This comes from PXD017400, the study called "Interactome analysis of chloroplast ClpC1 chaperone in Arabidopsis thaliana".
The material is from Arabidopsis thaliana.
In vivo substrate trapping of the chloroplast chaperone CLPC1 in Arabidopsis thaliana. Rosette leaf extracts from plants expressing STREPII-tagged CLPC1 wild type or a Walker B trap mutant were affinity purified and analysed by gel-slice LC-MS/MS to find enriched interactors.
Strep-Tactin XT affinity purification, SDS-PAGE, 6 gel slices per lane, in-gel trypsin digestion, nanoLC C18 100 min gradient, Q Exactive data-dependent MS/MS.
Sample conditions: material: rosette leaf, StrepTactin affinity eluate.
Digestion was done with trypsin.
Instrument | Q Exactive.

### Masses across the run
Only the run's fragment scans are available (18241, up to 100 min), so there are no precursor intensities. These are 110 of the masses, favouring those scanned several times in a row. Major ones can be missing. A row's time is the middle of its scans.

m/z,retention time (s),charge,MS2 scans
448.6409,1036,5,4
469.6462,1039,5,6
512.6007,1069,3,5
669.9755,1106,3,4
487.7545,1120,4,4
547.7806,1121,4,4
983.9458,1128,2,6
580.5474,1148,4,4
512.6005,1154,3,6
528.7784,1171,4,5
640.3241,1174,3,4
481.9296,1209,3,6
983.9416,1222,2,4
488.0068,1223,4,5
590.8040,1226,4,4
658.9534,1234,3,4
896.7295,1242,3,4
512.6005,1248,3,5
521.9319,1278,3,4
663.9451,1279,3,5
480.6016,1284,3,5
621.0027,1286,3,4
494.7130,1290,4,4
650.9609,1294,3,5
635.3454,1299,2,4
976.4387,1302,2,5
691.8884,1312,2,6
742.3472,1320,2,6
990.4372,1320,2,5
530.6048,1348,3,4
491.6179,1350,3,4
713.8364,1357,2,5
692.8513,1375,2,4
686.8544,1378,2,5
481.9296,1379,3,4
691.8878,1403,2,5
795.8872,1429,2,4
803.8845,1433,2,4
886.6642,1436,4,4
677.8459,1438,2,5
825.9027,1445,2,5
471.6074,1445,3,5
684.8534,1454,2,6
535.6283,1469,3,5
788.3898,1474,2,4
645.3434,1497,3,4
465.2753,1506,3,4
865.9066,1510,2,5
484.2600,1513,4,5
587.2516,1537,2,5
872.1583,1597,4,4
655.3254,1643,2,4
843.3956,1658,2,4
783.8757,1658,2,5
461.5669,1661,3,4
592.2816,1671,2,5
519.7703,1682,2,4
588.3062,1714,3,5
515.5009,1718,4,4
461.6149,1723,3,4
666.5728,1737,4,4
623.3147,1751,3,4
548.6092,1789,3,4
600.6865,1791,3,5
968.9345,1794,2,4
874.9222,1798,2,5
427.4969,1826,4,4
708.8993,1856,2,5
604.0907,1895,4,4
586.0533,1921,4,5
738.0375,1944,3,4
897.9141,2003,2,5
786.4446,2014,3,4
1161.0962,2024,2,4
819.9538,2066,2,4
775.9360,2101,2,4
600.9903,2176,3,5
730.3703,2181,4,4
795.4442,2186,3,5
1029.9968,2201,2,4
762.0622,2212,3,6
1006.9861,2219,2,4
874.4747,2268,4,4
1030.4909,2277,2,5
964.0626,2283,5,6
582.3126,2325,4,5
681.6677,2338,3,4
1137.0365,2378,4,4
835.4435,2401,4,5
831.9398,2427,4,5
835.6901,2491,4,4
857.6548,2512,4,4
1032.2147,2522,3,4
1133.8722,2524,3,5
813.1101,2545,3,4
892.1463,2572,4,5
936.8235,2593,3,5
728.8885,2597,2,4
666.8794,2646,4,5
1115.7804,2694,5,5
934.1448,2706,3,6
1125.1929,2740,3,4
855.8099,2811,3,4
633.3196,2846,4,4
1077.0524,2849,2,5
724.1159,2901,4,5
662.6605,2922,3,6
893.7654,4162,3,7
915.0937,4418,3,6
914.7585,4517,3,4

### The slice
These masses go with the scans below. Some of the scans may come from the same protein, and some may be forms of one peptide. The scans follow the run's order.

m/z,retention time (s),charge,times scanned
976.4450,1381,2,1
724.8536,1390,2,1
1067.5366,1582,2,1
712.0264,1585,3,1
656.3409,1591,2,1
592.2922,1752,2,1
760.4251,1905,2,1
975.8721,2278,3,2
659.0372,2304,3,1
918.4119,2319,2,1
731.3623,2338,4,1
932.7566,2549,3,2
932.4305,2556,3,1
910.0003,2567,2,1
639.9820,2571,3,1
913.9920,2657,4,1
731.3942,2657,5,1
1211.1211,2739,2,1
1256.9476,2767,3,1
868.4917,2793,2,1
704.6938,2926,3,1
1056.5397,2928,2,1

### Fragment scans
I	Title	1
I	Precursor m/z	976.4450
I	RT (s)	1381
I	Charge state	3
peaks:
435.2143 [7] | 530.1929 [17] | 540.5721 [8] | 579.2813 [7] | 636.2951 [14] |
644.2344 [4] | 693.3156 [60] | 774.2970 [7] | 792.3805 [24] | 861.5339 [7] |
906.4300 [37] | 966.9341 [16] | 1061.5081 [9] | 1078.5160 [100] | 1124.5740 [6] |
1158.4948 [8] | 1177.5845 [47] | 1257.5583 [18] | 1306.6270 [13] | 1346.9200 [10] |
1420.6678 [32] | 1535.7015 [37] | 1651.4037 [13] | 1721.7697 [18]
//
Peak annotations: -
Suggested sequence: unknown
Part of the spectrum fits: MVGENNEVTANVGGGSSSNK (2+, m/z 975.95): y7 = 636.2951, y8 = 693.3156, y9 = 792.3805, y10 = 906.4300, y12 = 1078.5160, y13 = 1177.5845, y14 = 1306.6270, y15 = 1420.6678

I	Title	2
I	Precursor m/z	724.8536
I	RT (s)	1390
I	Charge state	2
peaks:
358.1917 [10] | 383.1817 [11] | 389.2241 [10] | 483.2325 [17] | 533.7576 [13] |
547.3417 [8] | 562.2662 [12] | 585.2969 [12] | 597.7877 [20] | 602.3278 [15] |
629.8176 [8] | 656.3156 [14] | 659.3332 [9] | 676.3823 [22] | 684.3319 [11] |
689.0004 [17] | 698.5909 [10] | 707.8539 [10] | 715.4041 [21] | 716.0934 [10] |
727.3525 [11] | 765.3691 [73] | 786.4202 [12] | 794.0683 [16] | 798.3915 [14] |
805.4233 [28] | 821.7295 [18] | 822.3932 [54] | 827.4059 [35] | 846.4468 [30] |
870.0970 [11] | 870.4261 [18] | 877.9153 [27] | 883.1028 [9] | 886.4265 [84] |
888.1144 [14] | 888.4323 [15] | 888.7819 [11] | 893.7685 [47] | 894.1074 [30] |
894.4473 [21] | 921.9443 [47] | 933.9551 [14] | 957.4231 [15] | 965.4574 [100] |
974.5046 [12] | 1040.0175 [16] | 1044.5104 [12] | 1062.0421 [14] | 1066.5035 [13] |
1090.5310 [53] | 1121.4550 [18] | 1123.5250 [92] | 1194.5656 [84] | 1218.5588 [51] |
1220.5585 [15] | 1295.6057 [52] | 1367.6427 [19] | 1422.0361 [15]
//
Peak annotations: -
Suggested sequence: no reliable match

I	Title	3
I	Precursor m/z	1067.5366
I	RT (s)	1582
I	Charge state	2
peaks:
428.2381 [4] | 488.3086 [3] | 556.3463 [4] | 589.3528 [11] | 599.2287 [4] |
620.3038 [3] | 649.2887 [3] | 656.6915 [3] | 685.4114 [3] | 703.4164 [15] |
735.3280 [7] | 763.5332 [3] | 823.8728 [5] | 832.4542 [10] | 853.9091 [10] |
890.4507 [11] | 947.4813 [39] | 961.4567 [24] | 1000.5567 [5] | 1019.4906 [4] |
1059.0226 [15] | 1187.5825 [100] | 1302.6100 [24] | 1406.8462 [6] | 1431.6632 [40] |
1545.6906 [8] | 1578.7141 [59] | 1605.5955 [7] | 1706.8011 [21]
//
Peak annotations: y4 = 488.3086, y5 = 589.3528, y8 = 890.4507, y9 = 1019.4906, y11 = 1187.5825, y12 = 1302.6100, y13 = 1431.6632, y14 = 1578.7141, y15 = 1706.8011, y15²⁺ = 853.9091, y17²⁺ = 961.4567, b5 = 556.3463, b6 = 703.4164, b7 = 832.4542, b8 = 947.4813, b14 = 1545.6906, b15²⁺ = 823.8728, b6-H2O = 685.4114, parent-NH3²⁺ = 1059.0226, internal-PAEGED = 599.2287
Suggested sequence: LVSQKFEDPAEGEDTLVEK (0.99)

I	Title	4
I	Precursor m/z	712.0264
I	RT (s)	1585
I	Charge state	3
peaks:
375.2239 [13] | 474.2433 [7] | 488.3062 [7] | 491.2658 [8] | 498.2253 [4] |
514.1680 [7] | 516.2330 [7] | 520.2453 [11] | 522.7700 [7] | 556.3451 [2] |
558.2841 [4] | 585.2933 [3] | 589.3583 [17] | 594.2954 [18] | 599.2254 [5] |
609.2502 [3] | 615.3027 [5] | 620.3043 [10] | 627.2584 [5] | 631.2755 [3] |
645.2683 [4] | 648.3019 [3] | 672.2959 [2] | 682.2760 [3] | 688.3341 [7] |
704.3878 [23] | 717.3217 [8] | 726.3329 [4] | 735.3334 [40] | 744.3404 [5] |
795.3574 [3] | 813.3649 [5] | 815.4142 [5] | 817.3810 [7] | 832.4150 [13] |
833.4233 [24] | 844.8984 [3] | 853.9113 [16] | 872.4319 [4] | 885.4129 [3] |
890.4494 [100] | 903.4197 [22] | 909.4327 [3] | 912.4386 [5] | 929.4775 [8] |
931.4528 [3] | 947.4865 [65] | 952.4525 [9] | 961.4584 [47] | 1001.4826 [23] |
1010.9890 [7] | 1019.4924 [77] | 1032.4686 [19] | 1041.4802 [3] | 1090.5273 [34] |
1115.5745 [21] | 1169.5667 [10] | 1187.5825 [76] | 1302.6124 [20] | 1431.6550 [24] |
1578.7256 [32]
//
The same neutral mass as scan 3, in a different charge state and at about the same time. Recurring here: that scan's y8, y9, y11, y12, y13, y14, y15²⁺ and y17²⁺.
Peak annotations: y3 = 375.2239, y4 = 488.3062, y5 = 589.3583, y6 = 704.3878, y7 = 833.4233, y8 = 890.4494, y9 = 1019.4924, y10 = 1090.5273, y11 = 1187.5825, y11²⁺ = 594.2954, y12 = 1302.6124, y13 = 1431.6550, y14 = 1578.7256, y15²⁺ = 853.9113, y17²⁺ = 961.4584, y18²⁺ = 1010.9890, b5 = 556.3451, b8 = 947.4865, b8²⁺ = 474.2433, b9²⁺ = 522.7700, b10 = 1115.5745, b10²⁺ = 558.2841, y8-H2O = 872.4319, y9-H2O = 1001.4826, y11-H2O = 1169.5667, y11-H2O²⁺ = 585.2933, y15-H2O²⁺ = 844.8984, y16-NH3²⁺ = 909.4327, y17-H2O²⁺ = 952.4525, b8-H2O = 929.4775, internal-SQKF = 491.2658, internal-KFED = 520.2453
Suggested sequence: LVSQKFEDPAEGEDTLVEK (0.99)

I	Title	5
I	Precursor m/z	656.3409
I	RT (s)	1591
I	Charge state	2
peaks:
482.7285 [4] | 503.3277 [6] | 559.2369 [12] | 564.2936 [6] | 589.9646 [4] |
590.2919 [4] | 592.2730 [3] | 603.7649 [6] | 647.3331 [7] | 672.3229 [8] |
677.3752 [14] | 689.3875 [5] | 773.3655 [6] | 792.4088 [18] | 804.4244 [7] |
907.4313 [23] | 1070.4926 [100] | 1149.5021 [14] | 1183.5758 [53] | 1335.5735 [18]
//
Peak annotations: y5 = 564.2936, y6 = 677.3752, y7 = 792.4088, y8 = 907.4313, y9 = 1070.4926, y10 = 1183.5758, parent-H2O²⁺ = 647.3331
Suggested sequence: KLYDDLNAGFR (0.99)

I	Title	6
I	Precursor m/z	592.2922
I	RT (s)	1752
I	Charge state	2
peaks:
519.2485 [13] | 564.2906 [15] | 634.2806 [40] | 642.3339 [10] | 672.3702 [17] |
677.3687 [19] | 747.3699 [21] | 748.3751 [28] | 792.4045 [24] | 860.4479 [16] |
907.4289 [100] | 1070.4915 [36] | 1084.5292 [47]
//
Compared with scan 5, the neutral mass is about 128.10 Da lighter. Shared peaks include scan 5's y5, y6, y7, y8 and y9.
Peak annotations: y5 = 564.2906, y6 = 677.3687, y7 = 792.4045, y8 = 907.4289, y9 = 1070.4915
Suggested sequence: LYDDLNAGFR (0.99)

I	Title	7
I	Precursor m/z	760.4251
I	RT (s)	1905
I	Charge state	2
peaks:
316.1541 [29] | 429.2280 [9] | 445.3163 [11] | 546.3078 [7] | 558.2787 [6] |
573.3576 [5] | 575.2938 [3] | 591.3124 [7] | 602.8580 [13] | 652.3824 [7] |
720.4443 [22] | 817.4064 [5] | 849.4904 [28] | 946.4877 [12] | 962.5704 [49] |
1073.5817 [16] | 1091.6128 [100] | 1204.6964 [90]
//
Peak annotations: y4 = 445.3163, y6 = 720.4443, y7 = 849.4904, y8 = 962.5704, y9 = 1091.6128, y9²⁺ = 546.3078, y10 = 1204.6964, y10²⁺ = 602.8580, y11²⁺ = 652.3824, b3 = 316.1541, b4 = 429.2280, b5 = 558.2787, y9-H2O = 1073.5817
Suggested sequence: DTVIELEFQGIKK (0.99)

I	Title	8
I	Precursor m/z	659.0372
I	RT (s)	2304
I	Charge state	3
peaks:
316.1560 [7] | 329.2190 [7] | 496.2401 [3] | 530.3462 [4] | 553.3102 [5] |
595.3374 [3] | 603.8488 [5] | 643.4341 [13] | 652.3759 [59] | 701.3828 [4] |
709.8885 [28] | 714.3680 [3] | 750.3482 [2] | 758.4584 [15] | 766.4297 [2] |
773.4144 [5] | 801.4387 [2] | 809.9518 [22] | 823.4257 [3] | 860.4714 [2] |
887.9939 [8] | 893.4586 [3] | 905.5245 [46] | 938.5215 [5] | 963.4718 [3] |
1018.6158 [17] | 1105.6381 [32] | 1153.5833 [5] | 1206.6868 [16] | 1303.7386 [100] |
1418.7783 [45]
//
Peak annotations: y4 = 530.3462, y5 = 643.4341, y6 = 758.4584, y7 = 905.5245, y8 = 1018.6158, y9 = 1105.6381, y10 = 1206.6868, y10²⁺ = 603.8488, y11 = 1303.7386, y11²⁺ = 652.3759, y12 = 1418.7783, y12²⁺ = 709.8885, y13²⁺ = 766.4297, y14²⁺ = 809.9518, y16²⁺ = 887.9939, y17²⁺ = 938.5215, y10-NH3²⁺ = 595.3374, y12-NH3²⁺ = 701.3828, y14-NH3²⁺ = 801.4387
Suggested sequence: VTGVSIDPTSLFDIQVKR (0.99)

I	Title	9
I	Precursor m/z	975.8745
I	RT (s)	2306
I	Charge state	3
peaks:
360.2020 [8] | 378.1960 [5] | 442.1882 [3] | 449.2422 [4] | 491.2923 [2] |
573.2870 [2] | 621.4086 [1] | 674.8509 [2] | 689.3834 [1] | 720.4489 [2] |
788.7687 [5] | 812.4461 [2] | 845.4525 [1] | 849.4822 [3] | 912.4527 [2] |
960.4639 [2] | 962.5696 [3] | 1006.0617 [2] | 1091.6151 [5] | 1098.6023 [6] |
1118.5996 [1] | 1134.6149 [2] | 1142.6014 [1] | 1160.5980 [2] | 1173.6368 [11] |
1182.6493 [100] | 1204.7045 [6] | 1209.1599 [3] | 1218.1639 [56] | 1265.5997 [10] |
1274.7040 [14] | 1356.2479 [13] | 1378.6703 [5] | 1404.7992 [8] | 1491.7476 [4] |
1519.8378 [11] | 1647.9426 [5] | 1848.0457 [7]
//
Relative to scan 7, this peptide measures about 1405.77 Da heavier. Recurring here: that scan's y6, y7, y8, y9 and y10.
Peak annotations: y6 = 720.4489, y7 = 849.4822, y8 = 962.5696, y9 = 1091.6151, y10 = 1204.7045, y12 = 1404.7992, y13 = 1519.8378, y14 = 1647.9426, y16 = 1848.0457, y17²⁺ = 1006.0617, y19²⁺ = 1098.6023, y21²⁺ = 1182.6493, y22²⁺ = 1218.1639, y23²⁺ = 1274.7040, y24²⁺ = 1356.2479, b3 = 378.1960, b4 = 491.2923, y21-H2O²⁺ = 1173.6368, y22-H2O²⁺ = 1209.1599, internal-TYIA = 449.2422
Suggested sequence: ITYIAPAGQYSLKDTVIELEFQGIKK (0.99)

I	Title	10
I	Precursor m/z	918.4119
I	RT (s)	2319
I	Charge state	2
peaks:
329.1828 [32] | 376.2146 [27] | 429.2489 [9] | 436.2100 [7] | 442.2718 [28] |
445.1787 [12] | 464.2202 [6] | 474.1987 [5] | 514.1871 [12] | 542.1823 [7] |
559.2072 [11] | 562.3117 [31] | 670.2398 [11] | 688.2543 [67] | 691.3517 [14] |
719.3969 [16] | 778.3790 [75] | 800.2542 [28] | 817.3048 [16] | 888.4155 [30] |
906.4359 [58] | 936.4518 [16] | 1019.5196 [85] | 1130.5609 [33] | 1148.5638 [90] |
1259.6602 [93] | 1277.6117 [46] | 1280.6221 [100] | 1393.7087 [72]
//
Peak annotations: y4 = 376.2146, y6 = 691.3517, y7 = 778.3790, y8 = 906.4359, y9 = 1019.5196, y10 = 1148.5638, y11 = 1277.6117, b4 = 445.1787, b5 = 559.2072, b6 = 688.2543, b7 = 817.3048, y8-H2O = 888.4155, y10-H2O = 1130.5609, b5-NH3 = 542.1823, b6-H2O = 670.2398, internal-LQS = 329.1828, internal-SEWA = 474.1987
Suggested sequence: (pyro)-QFADNEELQSEWASAK (0.99)

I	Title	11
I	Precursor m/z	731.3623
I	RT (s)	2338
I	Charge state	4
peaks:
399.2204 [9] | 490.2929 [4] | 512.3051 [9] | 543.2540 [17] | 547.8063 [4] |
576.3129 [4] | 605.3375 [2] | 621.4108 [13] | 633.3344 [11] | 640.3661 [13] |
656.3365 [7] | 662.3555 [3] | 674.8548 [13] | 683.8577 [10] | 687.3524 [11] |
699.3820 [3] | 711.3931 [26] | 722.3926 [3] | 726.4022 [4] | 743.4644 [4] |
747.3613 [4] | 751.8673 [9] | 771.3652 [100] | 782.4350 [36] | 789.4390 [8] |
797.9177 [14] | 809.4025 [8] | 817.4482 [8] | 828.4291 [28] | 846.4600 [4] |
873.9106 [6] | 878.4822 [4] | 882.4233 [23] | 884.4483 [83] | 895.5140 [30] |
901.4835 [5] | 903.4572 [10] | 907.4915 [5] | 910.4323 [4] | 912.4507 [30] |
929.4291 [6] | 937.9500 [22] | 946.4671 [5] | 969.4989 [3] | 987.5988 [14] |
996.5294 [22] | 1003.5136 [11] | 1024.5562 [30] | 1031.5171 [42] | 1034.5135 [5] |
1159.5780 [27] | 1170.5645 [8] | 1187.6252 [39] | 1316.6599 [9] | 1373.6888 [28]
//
Peak annotations: y6 = 711.3931, y7 = 782.4350, y8 = 895.5140, y9 = 1024.5562, y10 = 1187.6252, y11 = 1316.6599, y12 = 1373.6888, y12²⁺ = 687.3524, y13²⁺ = 751.8673, y15²⁺ = 882.4233, b5 = 543.2540, b6 = 656.3365, b7 = 771.3652, b8 = 884.4483, b9 = 1031.5171, b10 = 1159.5780, y8-NH3 = 878.4822, y15-NH3²⁺ = 873.9106, y16-NH3²⁺ = 937.9500
Suggested sequence: ARAEDLDLFQFNEGEYELAAQLHSR (0.99)

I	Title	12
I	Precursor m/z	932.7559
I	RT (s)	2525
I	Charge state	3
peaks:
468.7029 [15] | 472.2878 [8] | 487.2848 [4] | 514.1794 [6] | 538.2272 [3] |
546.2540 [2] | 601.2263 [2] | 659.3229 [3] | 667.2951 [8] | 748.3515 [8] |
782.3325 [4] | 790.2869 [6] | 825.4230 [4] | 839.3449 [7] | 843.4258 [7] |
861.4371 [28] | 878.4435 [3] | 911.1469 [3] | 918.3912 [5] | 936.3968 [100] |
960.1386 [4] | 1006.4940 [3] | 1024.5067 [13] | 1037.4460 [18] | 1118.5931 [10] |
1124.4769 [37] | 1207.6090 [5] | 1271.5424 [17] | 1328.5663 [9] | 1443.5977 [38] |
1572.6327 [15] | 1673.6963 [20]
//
Peak annotations: y5 = 667.2951, y7 = 839.3449, y8 = 936.3968, y8²⁺ = 468.7029, y9 = 1037.4460, y10 = 1124.4769, y11 = 1271.5424, y12 = 1328.5663, y13 = 1443.5977, y14 = 1572.6327, y15 = 1673.6963, b7 = 748.3515, b8 = 861.4371, b9 = 1024.5067, y8-H2O = 918.3912, b8-H2O = 843.4258, b9-H2O = 1006.4940, internal-PGDED = 514.1794
Suggested sequence: TTYGDPLIYVTEN(deam)GFSTPGDEDFEK (0.98)

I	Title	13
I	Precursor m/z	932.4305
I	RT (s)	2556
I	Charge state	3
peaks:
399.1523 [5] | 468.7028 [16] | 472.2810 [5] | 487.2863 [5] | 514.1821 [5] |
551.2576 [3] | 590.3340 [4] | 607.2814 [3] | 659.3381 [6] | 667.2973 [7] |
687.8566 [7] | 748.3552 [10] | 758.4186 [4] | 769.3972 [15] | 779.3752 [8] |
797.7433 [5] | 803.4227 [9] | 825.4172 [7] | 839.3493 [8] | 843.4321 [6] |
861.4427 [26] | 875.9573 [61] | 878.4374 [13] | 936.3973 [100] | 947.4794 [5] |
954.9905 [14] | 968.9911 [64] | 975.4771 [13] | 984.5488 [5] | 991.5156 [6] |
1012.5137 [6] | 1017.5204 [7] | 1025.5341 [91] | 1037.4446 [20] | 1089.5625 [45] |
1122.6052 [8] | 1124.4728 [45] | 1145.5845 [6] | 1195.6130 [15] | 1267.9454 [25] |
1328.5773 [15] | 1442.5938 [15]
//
Against scan 12, this peptide measures about 0.98 Da lighter. Recurring here: scan 12's b8, y5, y7, y8, y8²⁺, y9, y10 and y12. Moved by the same mass: scan 12's y13 to 1442.5938.
Peak annotations: y5 = 667.2973, y7 = 839.3493, y8 = 936.3973, y8²⁺ = 468.7028, y9 = 1037.4446, y10 = 1124.4728, y12 = 1328.5773, y13 = 1442.5938, b7 = 748.3552, b8 = 861.4427, b8-H2O = 843.4321, internal-PGDE = 399.1523, internal-PGDED = 514.1821
Suggested sequence: TTYGDPLIYVTENGFSTPGDEDFEK (0.90)

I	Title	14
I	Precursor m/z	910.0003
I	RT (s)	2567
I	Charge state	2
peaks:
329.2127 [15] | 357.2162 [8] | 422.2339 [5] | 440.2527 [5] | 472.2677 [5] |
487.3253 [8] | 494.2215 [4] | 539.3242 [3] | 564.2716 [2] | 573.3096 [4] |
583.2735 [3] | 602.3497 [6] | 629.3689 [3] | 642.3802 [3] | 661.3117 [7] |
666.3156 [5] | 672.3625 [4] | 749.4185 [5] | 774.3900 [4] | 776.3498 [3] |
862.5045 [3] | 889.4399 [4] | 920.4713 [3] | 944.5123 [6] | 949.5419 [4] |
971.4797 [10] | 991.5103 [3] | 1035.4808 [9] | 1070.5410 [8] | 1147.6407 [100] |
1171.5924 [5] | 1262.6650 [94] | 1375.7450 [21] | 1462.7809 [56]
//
Compared with scan 8, the neutral mass is about 156.10 Da lighter. Shifted by that mass: scan 8's y5 to 487.3253 (y4 here), y6 to 602.3497 (y5 here), y7 to 749.4185 (y6 here), y8 to 862.5045 (y7 here), y9 to 949.5419 (y8 here).
Peak annotations: y4 = 487.3253, y5 = 602.3497, y6 = 749.4185, y7 = 862.5045, y8 = 949.5419, y10 = 1147.6407, y11 = 1262.6650, y12 = 1375.7450, y13 = 1462.7809, b4 = 357.2162, b7 = 672.3625, b6-H2O = 539.3242
Suggested sequence: VTGVSIDPTSLFDIQVK (0.99)

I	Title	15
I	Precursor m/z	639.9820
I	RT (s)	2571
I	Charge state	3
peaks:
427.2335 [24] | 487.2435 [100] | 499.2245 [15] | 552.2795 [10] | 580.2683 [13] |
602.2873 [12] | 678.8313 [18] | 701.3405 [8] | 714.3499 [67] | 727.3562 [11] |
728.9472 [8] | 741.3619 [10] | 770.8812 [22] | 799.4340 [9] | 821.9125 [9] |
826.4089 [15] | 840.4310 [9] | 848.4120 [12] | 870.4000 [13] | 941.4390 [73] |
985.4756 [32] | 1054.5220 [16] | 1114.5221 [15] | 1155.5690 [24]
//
Peak annotations: y4 = 487.2435, y5 = 602.2873, y6 = 701.3405, y7 = 848.4120, y8 = 985.4756, y9 = 1114.5221, y11²⁺ = 678.8313, y12²⁺ = 714.3499, y13²⁺ = 770.8812
Suggested sequence: EFTLAEIEHFVDPENK (0.99)

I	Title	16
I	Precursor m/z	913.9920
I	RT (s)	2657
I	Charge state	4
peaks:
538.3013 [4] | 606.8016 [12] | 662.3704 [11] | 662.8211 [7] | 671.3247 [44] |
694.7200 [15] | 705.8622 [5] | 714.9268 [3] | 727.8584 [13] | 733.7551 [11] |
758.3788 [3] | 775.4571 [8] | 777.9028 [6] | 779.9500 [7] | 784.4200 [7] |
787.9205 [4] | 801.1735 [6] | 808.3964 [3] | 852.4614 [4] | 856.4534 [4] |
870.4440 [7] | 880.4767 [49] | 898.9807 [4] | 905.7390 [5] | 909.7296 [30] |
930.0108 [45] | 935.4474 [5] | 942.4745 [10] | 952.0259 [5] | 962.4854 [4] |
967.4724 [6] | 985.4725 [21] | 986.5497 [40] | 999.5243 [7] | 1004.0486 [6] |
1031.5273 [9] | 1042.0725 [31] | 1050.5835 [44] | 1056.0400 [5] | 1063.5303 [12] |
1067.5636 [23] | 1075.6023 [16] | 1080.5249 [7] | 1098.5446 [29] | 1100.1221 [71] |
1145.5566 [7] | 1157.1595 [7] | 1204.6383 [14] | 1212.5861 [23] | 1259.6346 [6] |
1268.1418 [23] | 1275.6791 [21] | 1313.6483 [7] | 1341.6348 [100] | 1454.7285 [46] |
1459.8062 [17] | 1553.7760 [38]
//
Peak annotations: y6 = 662.3704, y7 = 775.4571, y10 = 1075.6023, y10²⁺ = 538.3013, y11 = 1204.6383, y12 = 1275.6791, y14 = 1459.8062, y15²⁺ = 787.9205, y17²⁺ = 880.4767, y18²⁺ = 930.0108, y19²⁺ = 986.5497, y20²⁺ = 1050.5835, y21²⁺ = 1100.1221, y21³⁺ = 733.7551, y24³⁺ = 852.4614, b7 = 870.4440, b8 = 985.4725, b9 = 1098.5446, b10 = 1212.5861, b10²⁺ = 606.8016, b11 = 1341.6348, b11²⁺ = 671.3247, b12 = 1454.7285, b12²⁺ = 727.8584, b13 = 1553.7760, b28³⁺ = 1031.5273, y20-NH3²⁺ = 1042.0725, b9-H2O = 1080.5249, parent-NH3⁴⁺ = 909.7296
Suggested sequence: EVLQREDDLNEIVQLVGKDALAEGDKITLETAK (0.99)

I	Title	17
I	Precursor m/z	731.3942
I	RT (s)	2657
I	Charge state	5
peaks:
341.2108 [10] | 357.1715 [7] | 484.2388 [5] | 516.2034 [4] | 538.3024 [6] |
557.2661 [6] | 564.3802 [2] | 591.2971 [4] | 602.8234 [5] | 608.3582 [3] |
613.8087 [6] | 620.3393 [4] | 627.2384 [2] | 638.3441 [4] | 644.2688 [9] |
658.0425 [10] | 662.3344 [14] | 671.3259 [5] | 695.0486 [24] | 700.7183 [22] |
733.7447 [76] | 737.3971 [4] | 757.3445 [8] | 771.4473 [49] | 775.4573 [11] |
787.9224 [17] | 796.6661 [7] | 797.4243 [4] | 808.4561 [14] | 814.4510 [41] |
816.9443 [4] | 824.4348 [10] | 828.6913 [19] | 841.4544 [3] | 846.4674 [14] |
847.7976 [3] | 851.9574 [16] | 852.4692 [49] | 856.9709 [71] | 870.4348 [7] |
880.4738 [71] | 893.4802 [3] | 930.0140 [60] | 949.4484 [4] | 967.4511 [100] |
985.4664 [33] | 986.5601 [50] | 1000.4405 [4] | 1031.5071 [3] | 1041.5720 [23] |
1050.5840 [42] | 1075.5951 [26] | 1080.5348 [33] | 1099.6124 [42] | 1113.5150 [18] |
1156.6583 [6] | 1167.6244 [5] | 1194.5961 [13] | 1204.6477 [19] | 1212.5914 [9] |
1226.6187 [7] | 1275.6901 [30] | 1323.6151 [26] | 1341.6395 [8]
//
The same neutral mass as scan 16, at another charge and at about the same time. Recurring here: that scan's y12, y15²⁺, y17²⁺, y18²⁺, y19²⁺, y20²⁺, y21³⁺ and y24³⁺.
Peak annotations: y7 = 775.4573, y10 = 1075.5951, y10²⁺ = 538.3024, y11 = 1204.6477, y11²⁺ = 602.8234, y12 = 1275.6901, y12²⁺ = 638.3441, y15²⁺ = 787.9224, y16²⁺ = 851.9574, y17²⁺ = 880.4738, y18²⁺ = 930.0140, y18³⁺ = 620.3393, y19²⁺ = 986.5601, y19³⁺ = 658.0425, y20²⁺ = 1050.5840, y20³⁺ = 700.7183, y21³⁺ = 733.7447, y22²⁺ = 1156.6583, y22³⁺ = 771.4473, y23³⁺ = 814.4510, y24³⁺ = 852.4692, b7 = 870.4348, b8 = 985.4664, b10 = 1212.5914, b11 = 1341.6395, b11²⁺ = 671.3259, y20-H2O²⁺ = 1041.5720, b5-H2O = 608.3582, b6-H2O = 737.3971, b8-H2O = 967.4511, b9-H2O = 1080.5348, b10-H2O = 1194.5961, b11-H2O = 1323.6151, internal-REDD = 516.2034
Suggested sequence: EVLQREDDLNEIVQLVGKDALAEGDKITLETAK (0.99)

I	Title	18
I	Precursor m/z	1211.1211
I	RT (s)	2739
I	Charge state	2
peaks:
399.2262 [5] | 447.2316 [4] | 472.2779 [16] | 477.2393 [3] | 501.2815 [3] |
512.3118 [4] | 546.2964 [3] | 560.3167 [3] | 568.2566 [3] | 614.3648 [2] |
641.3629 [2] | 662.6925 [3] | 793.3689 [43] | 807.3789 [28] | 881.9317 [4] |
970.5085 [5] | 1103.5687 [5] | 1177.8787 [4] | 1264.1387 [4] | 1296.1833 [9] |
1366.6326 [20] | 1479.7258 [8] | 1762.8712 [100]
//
Peak annotations: y5 = 568.2566, y8 = 793.3689, y14 = 1366.6326, y15 = 1479.7258, y18 = 1762.8712, y18²⁺ = 881.9317, b4 = 399.2262, b5 = 512.3118, b6-H2O = 641.3629
Suggested sequence: VLDALFPSVLGGTC(pam)AIPGAFGC(cam)GK (0.35); another sequence or form (0.65)

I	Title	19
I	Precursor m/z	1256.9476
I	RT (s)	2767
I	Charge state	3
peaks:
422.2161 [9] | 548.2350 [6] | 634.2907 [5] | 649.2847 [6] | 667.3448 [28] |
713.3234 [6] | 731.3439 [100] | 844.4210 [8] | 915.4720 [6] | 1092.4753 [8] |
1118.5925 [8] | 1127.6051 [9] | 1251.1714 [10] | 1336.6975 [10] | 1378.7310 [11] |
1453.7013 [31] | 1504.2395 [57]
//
Peak annotations: y6 = 634.2907, y7 = 731.3439, y8 = 844.4210, y9 = 915.4720, y11 = 1127.6051, y13 = 1378.7310, y27²⁺ = 1453.7013, y28²⁺ = 1504.2395, b5 = 548.2350, b6 = 649.2847, b11 = 1092.4753, y7-CH4SO = 667.3448, y7-H2O = 713.3234
Suggested sequence: FVEGDTITGGDLYATVFENTLM(ox)NHLVALPPDAM(ox)GK (0.90)

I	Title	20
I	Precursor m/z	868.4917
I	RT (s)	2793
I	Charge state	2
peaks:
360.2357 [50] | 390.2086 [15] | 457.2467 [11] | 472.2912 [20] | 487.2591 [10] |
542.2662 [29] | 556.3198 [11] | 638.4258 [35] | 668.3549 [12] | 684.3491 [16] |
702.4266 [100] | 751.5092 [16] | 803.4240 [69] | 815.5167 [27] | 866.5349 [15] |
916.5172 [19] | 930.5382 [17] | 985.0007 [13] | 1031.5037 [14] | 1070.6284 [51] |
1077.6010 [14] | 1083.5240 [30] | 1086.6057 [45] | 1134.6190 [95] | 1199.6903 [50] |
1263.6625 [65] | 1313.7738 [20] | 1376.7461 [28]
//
Peak annotations: y6 = 702.4266, y7 = 815.5167, y8 = 930.5382, y9 = 1077.6010, y10 = 1134.6190, y11 = 1263.6625, y12 = 1376.7461, y6-CH4SO = 638.4258, y7-CH4SO = 751.5092, y8-CH4SO = 866.5349, y10-CH4SO = 1070.6284, internal-PLM(ox)V = 457.2467, internal-PLM(ox)VV = 556.3198
Suggested sequence: VIFLEGFDIPLM(ox)VVK (0.99)

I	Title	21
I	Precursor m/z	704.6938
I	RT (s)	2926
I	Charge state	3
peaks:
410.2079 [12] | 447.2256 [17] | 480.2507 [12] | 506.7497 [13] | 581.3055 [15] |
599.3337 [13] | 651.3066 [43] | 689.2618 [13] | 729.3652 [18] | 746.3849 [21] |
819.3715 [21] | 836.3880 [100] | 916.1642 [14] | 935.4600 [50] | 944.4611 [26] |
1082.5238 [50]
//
Peak annotations: y4 = 447.2256, y6 = 651.3066, y8 = 836.3880, y9 = 935.4600, y10 = 1082.5238, b7 = 746.3849, y8-NH3 = 819.3715, b4-NH3 = 410.2079, b5-H2O = 480.2507, b6-H2O = 581.3055, b7-NH3 = 729.3652
Suggested sequence: QNLAATFVNAFVNAGFGQDK (0.90)

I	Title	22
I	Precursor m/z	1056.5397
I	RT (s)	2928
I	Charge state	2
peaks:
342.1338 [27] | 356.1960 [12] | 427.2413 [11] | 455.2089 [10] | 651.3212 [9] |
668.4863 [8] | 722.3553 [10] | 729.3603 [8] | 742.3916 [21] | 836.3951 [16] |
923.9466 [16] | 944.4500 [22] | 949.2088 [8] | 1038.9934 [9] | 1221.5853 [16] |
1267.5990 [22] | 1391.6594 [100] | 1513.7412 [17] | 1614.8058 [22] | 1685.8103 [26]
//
Peak annotations: y6 = 651.3212, y7 = 722.3553, y8 = 836.3951, y12 = 1267.5990, y14 = 1513.7412, y15 = 1614.8058, y16 = 1685.8103, b3 = 356.1960, b4 = 427.2413, b7-NH3 = 729.3603
Suggested sequence: QNLAATFVNAFVNAGFGQDK (0.90)

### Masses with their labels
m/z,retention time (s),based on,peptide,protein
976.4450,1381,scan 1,unknown,-
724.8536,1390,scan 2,unknown,-
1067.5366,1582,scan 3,LVSQKFEDPAEGEDTLVEK,VHA-A
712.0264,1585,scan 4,LVSQKFEDPAEGEDTLVEK,VHA-A
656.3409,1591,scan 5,KLYDDLNAGFR,VHA-A
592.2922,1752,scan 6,LYDDLNAGFR,VHA-A
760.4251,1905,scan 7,DTVIELEFQGIKK,VHA-A
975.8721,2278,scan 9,ITYIAPAGQYSLKDTVIELEFQGIKK,VHA-A
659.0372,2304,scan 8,VTGVSIDPTSLFDIQVKR,PHS2
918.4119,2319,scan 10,(pyro)-QFADNEELQSEWASAK,PHS2
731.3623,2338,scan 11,ARAEDLDLFQFNEGEYELAAQLHSR,PHS2
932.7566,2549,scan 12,TTYGDPLIYVTEN(deam)GFSTPGDEDFEK,TGG1
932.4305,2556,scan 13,TTYGDPLIYVTENGFSTPGDEDFEK,TGG1
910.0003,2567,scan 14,VTGVSIDPTSLFDIQVK,PHS2
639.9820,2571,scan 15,EFTLAEIEHFVDPENK,At1g29880
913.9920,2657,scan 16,EVLQREDDLNEIVQLVGKDALAEGDKITLETAK,VHA-A
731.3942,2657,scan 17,EVLQREDDLNEIVQLVGKDALAEGDKITLETAK,VHA-A
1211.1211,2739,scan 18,VLDALFPSVLGGTC(pam)AIPGAFGC(cam)GK (only a guess),"VHA-A, if the peptide is right"
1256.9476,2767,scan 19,FVEGDTITGGDLYATVFENTLM(ox)NHLVALPPDAM(ox)GK,VHA-A
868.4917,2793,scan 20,VIFLEGFDIPLM(ox)VVK,EMB1027
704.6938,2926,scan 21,QNLAATFVNAFVNAGFGQDK,RPN1A
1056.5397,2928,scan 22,QNLAATFVNAFVNAGFGQDK,RPN1A

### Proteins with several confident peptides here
- Scans 3, 4, 5, 6, 7, 9, 16, 17 and 19: 7 peptides of V-type proton ATPase catalytic subunit A (VHA-A, O23654). These scans cover residues 143-203, 484-516, 585-603 and 606-616 of its 623 residues. Scan 18 may belong here too.
- Scans 8, 10, 11 and 14: 4 peptides of Alpha-glucan phosphorylase 2, cytosolic (PHS2, Q9SD76). These scans cover residues 252-276, 527-542 and 556-573 of its 841 residues.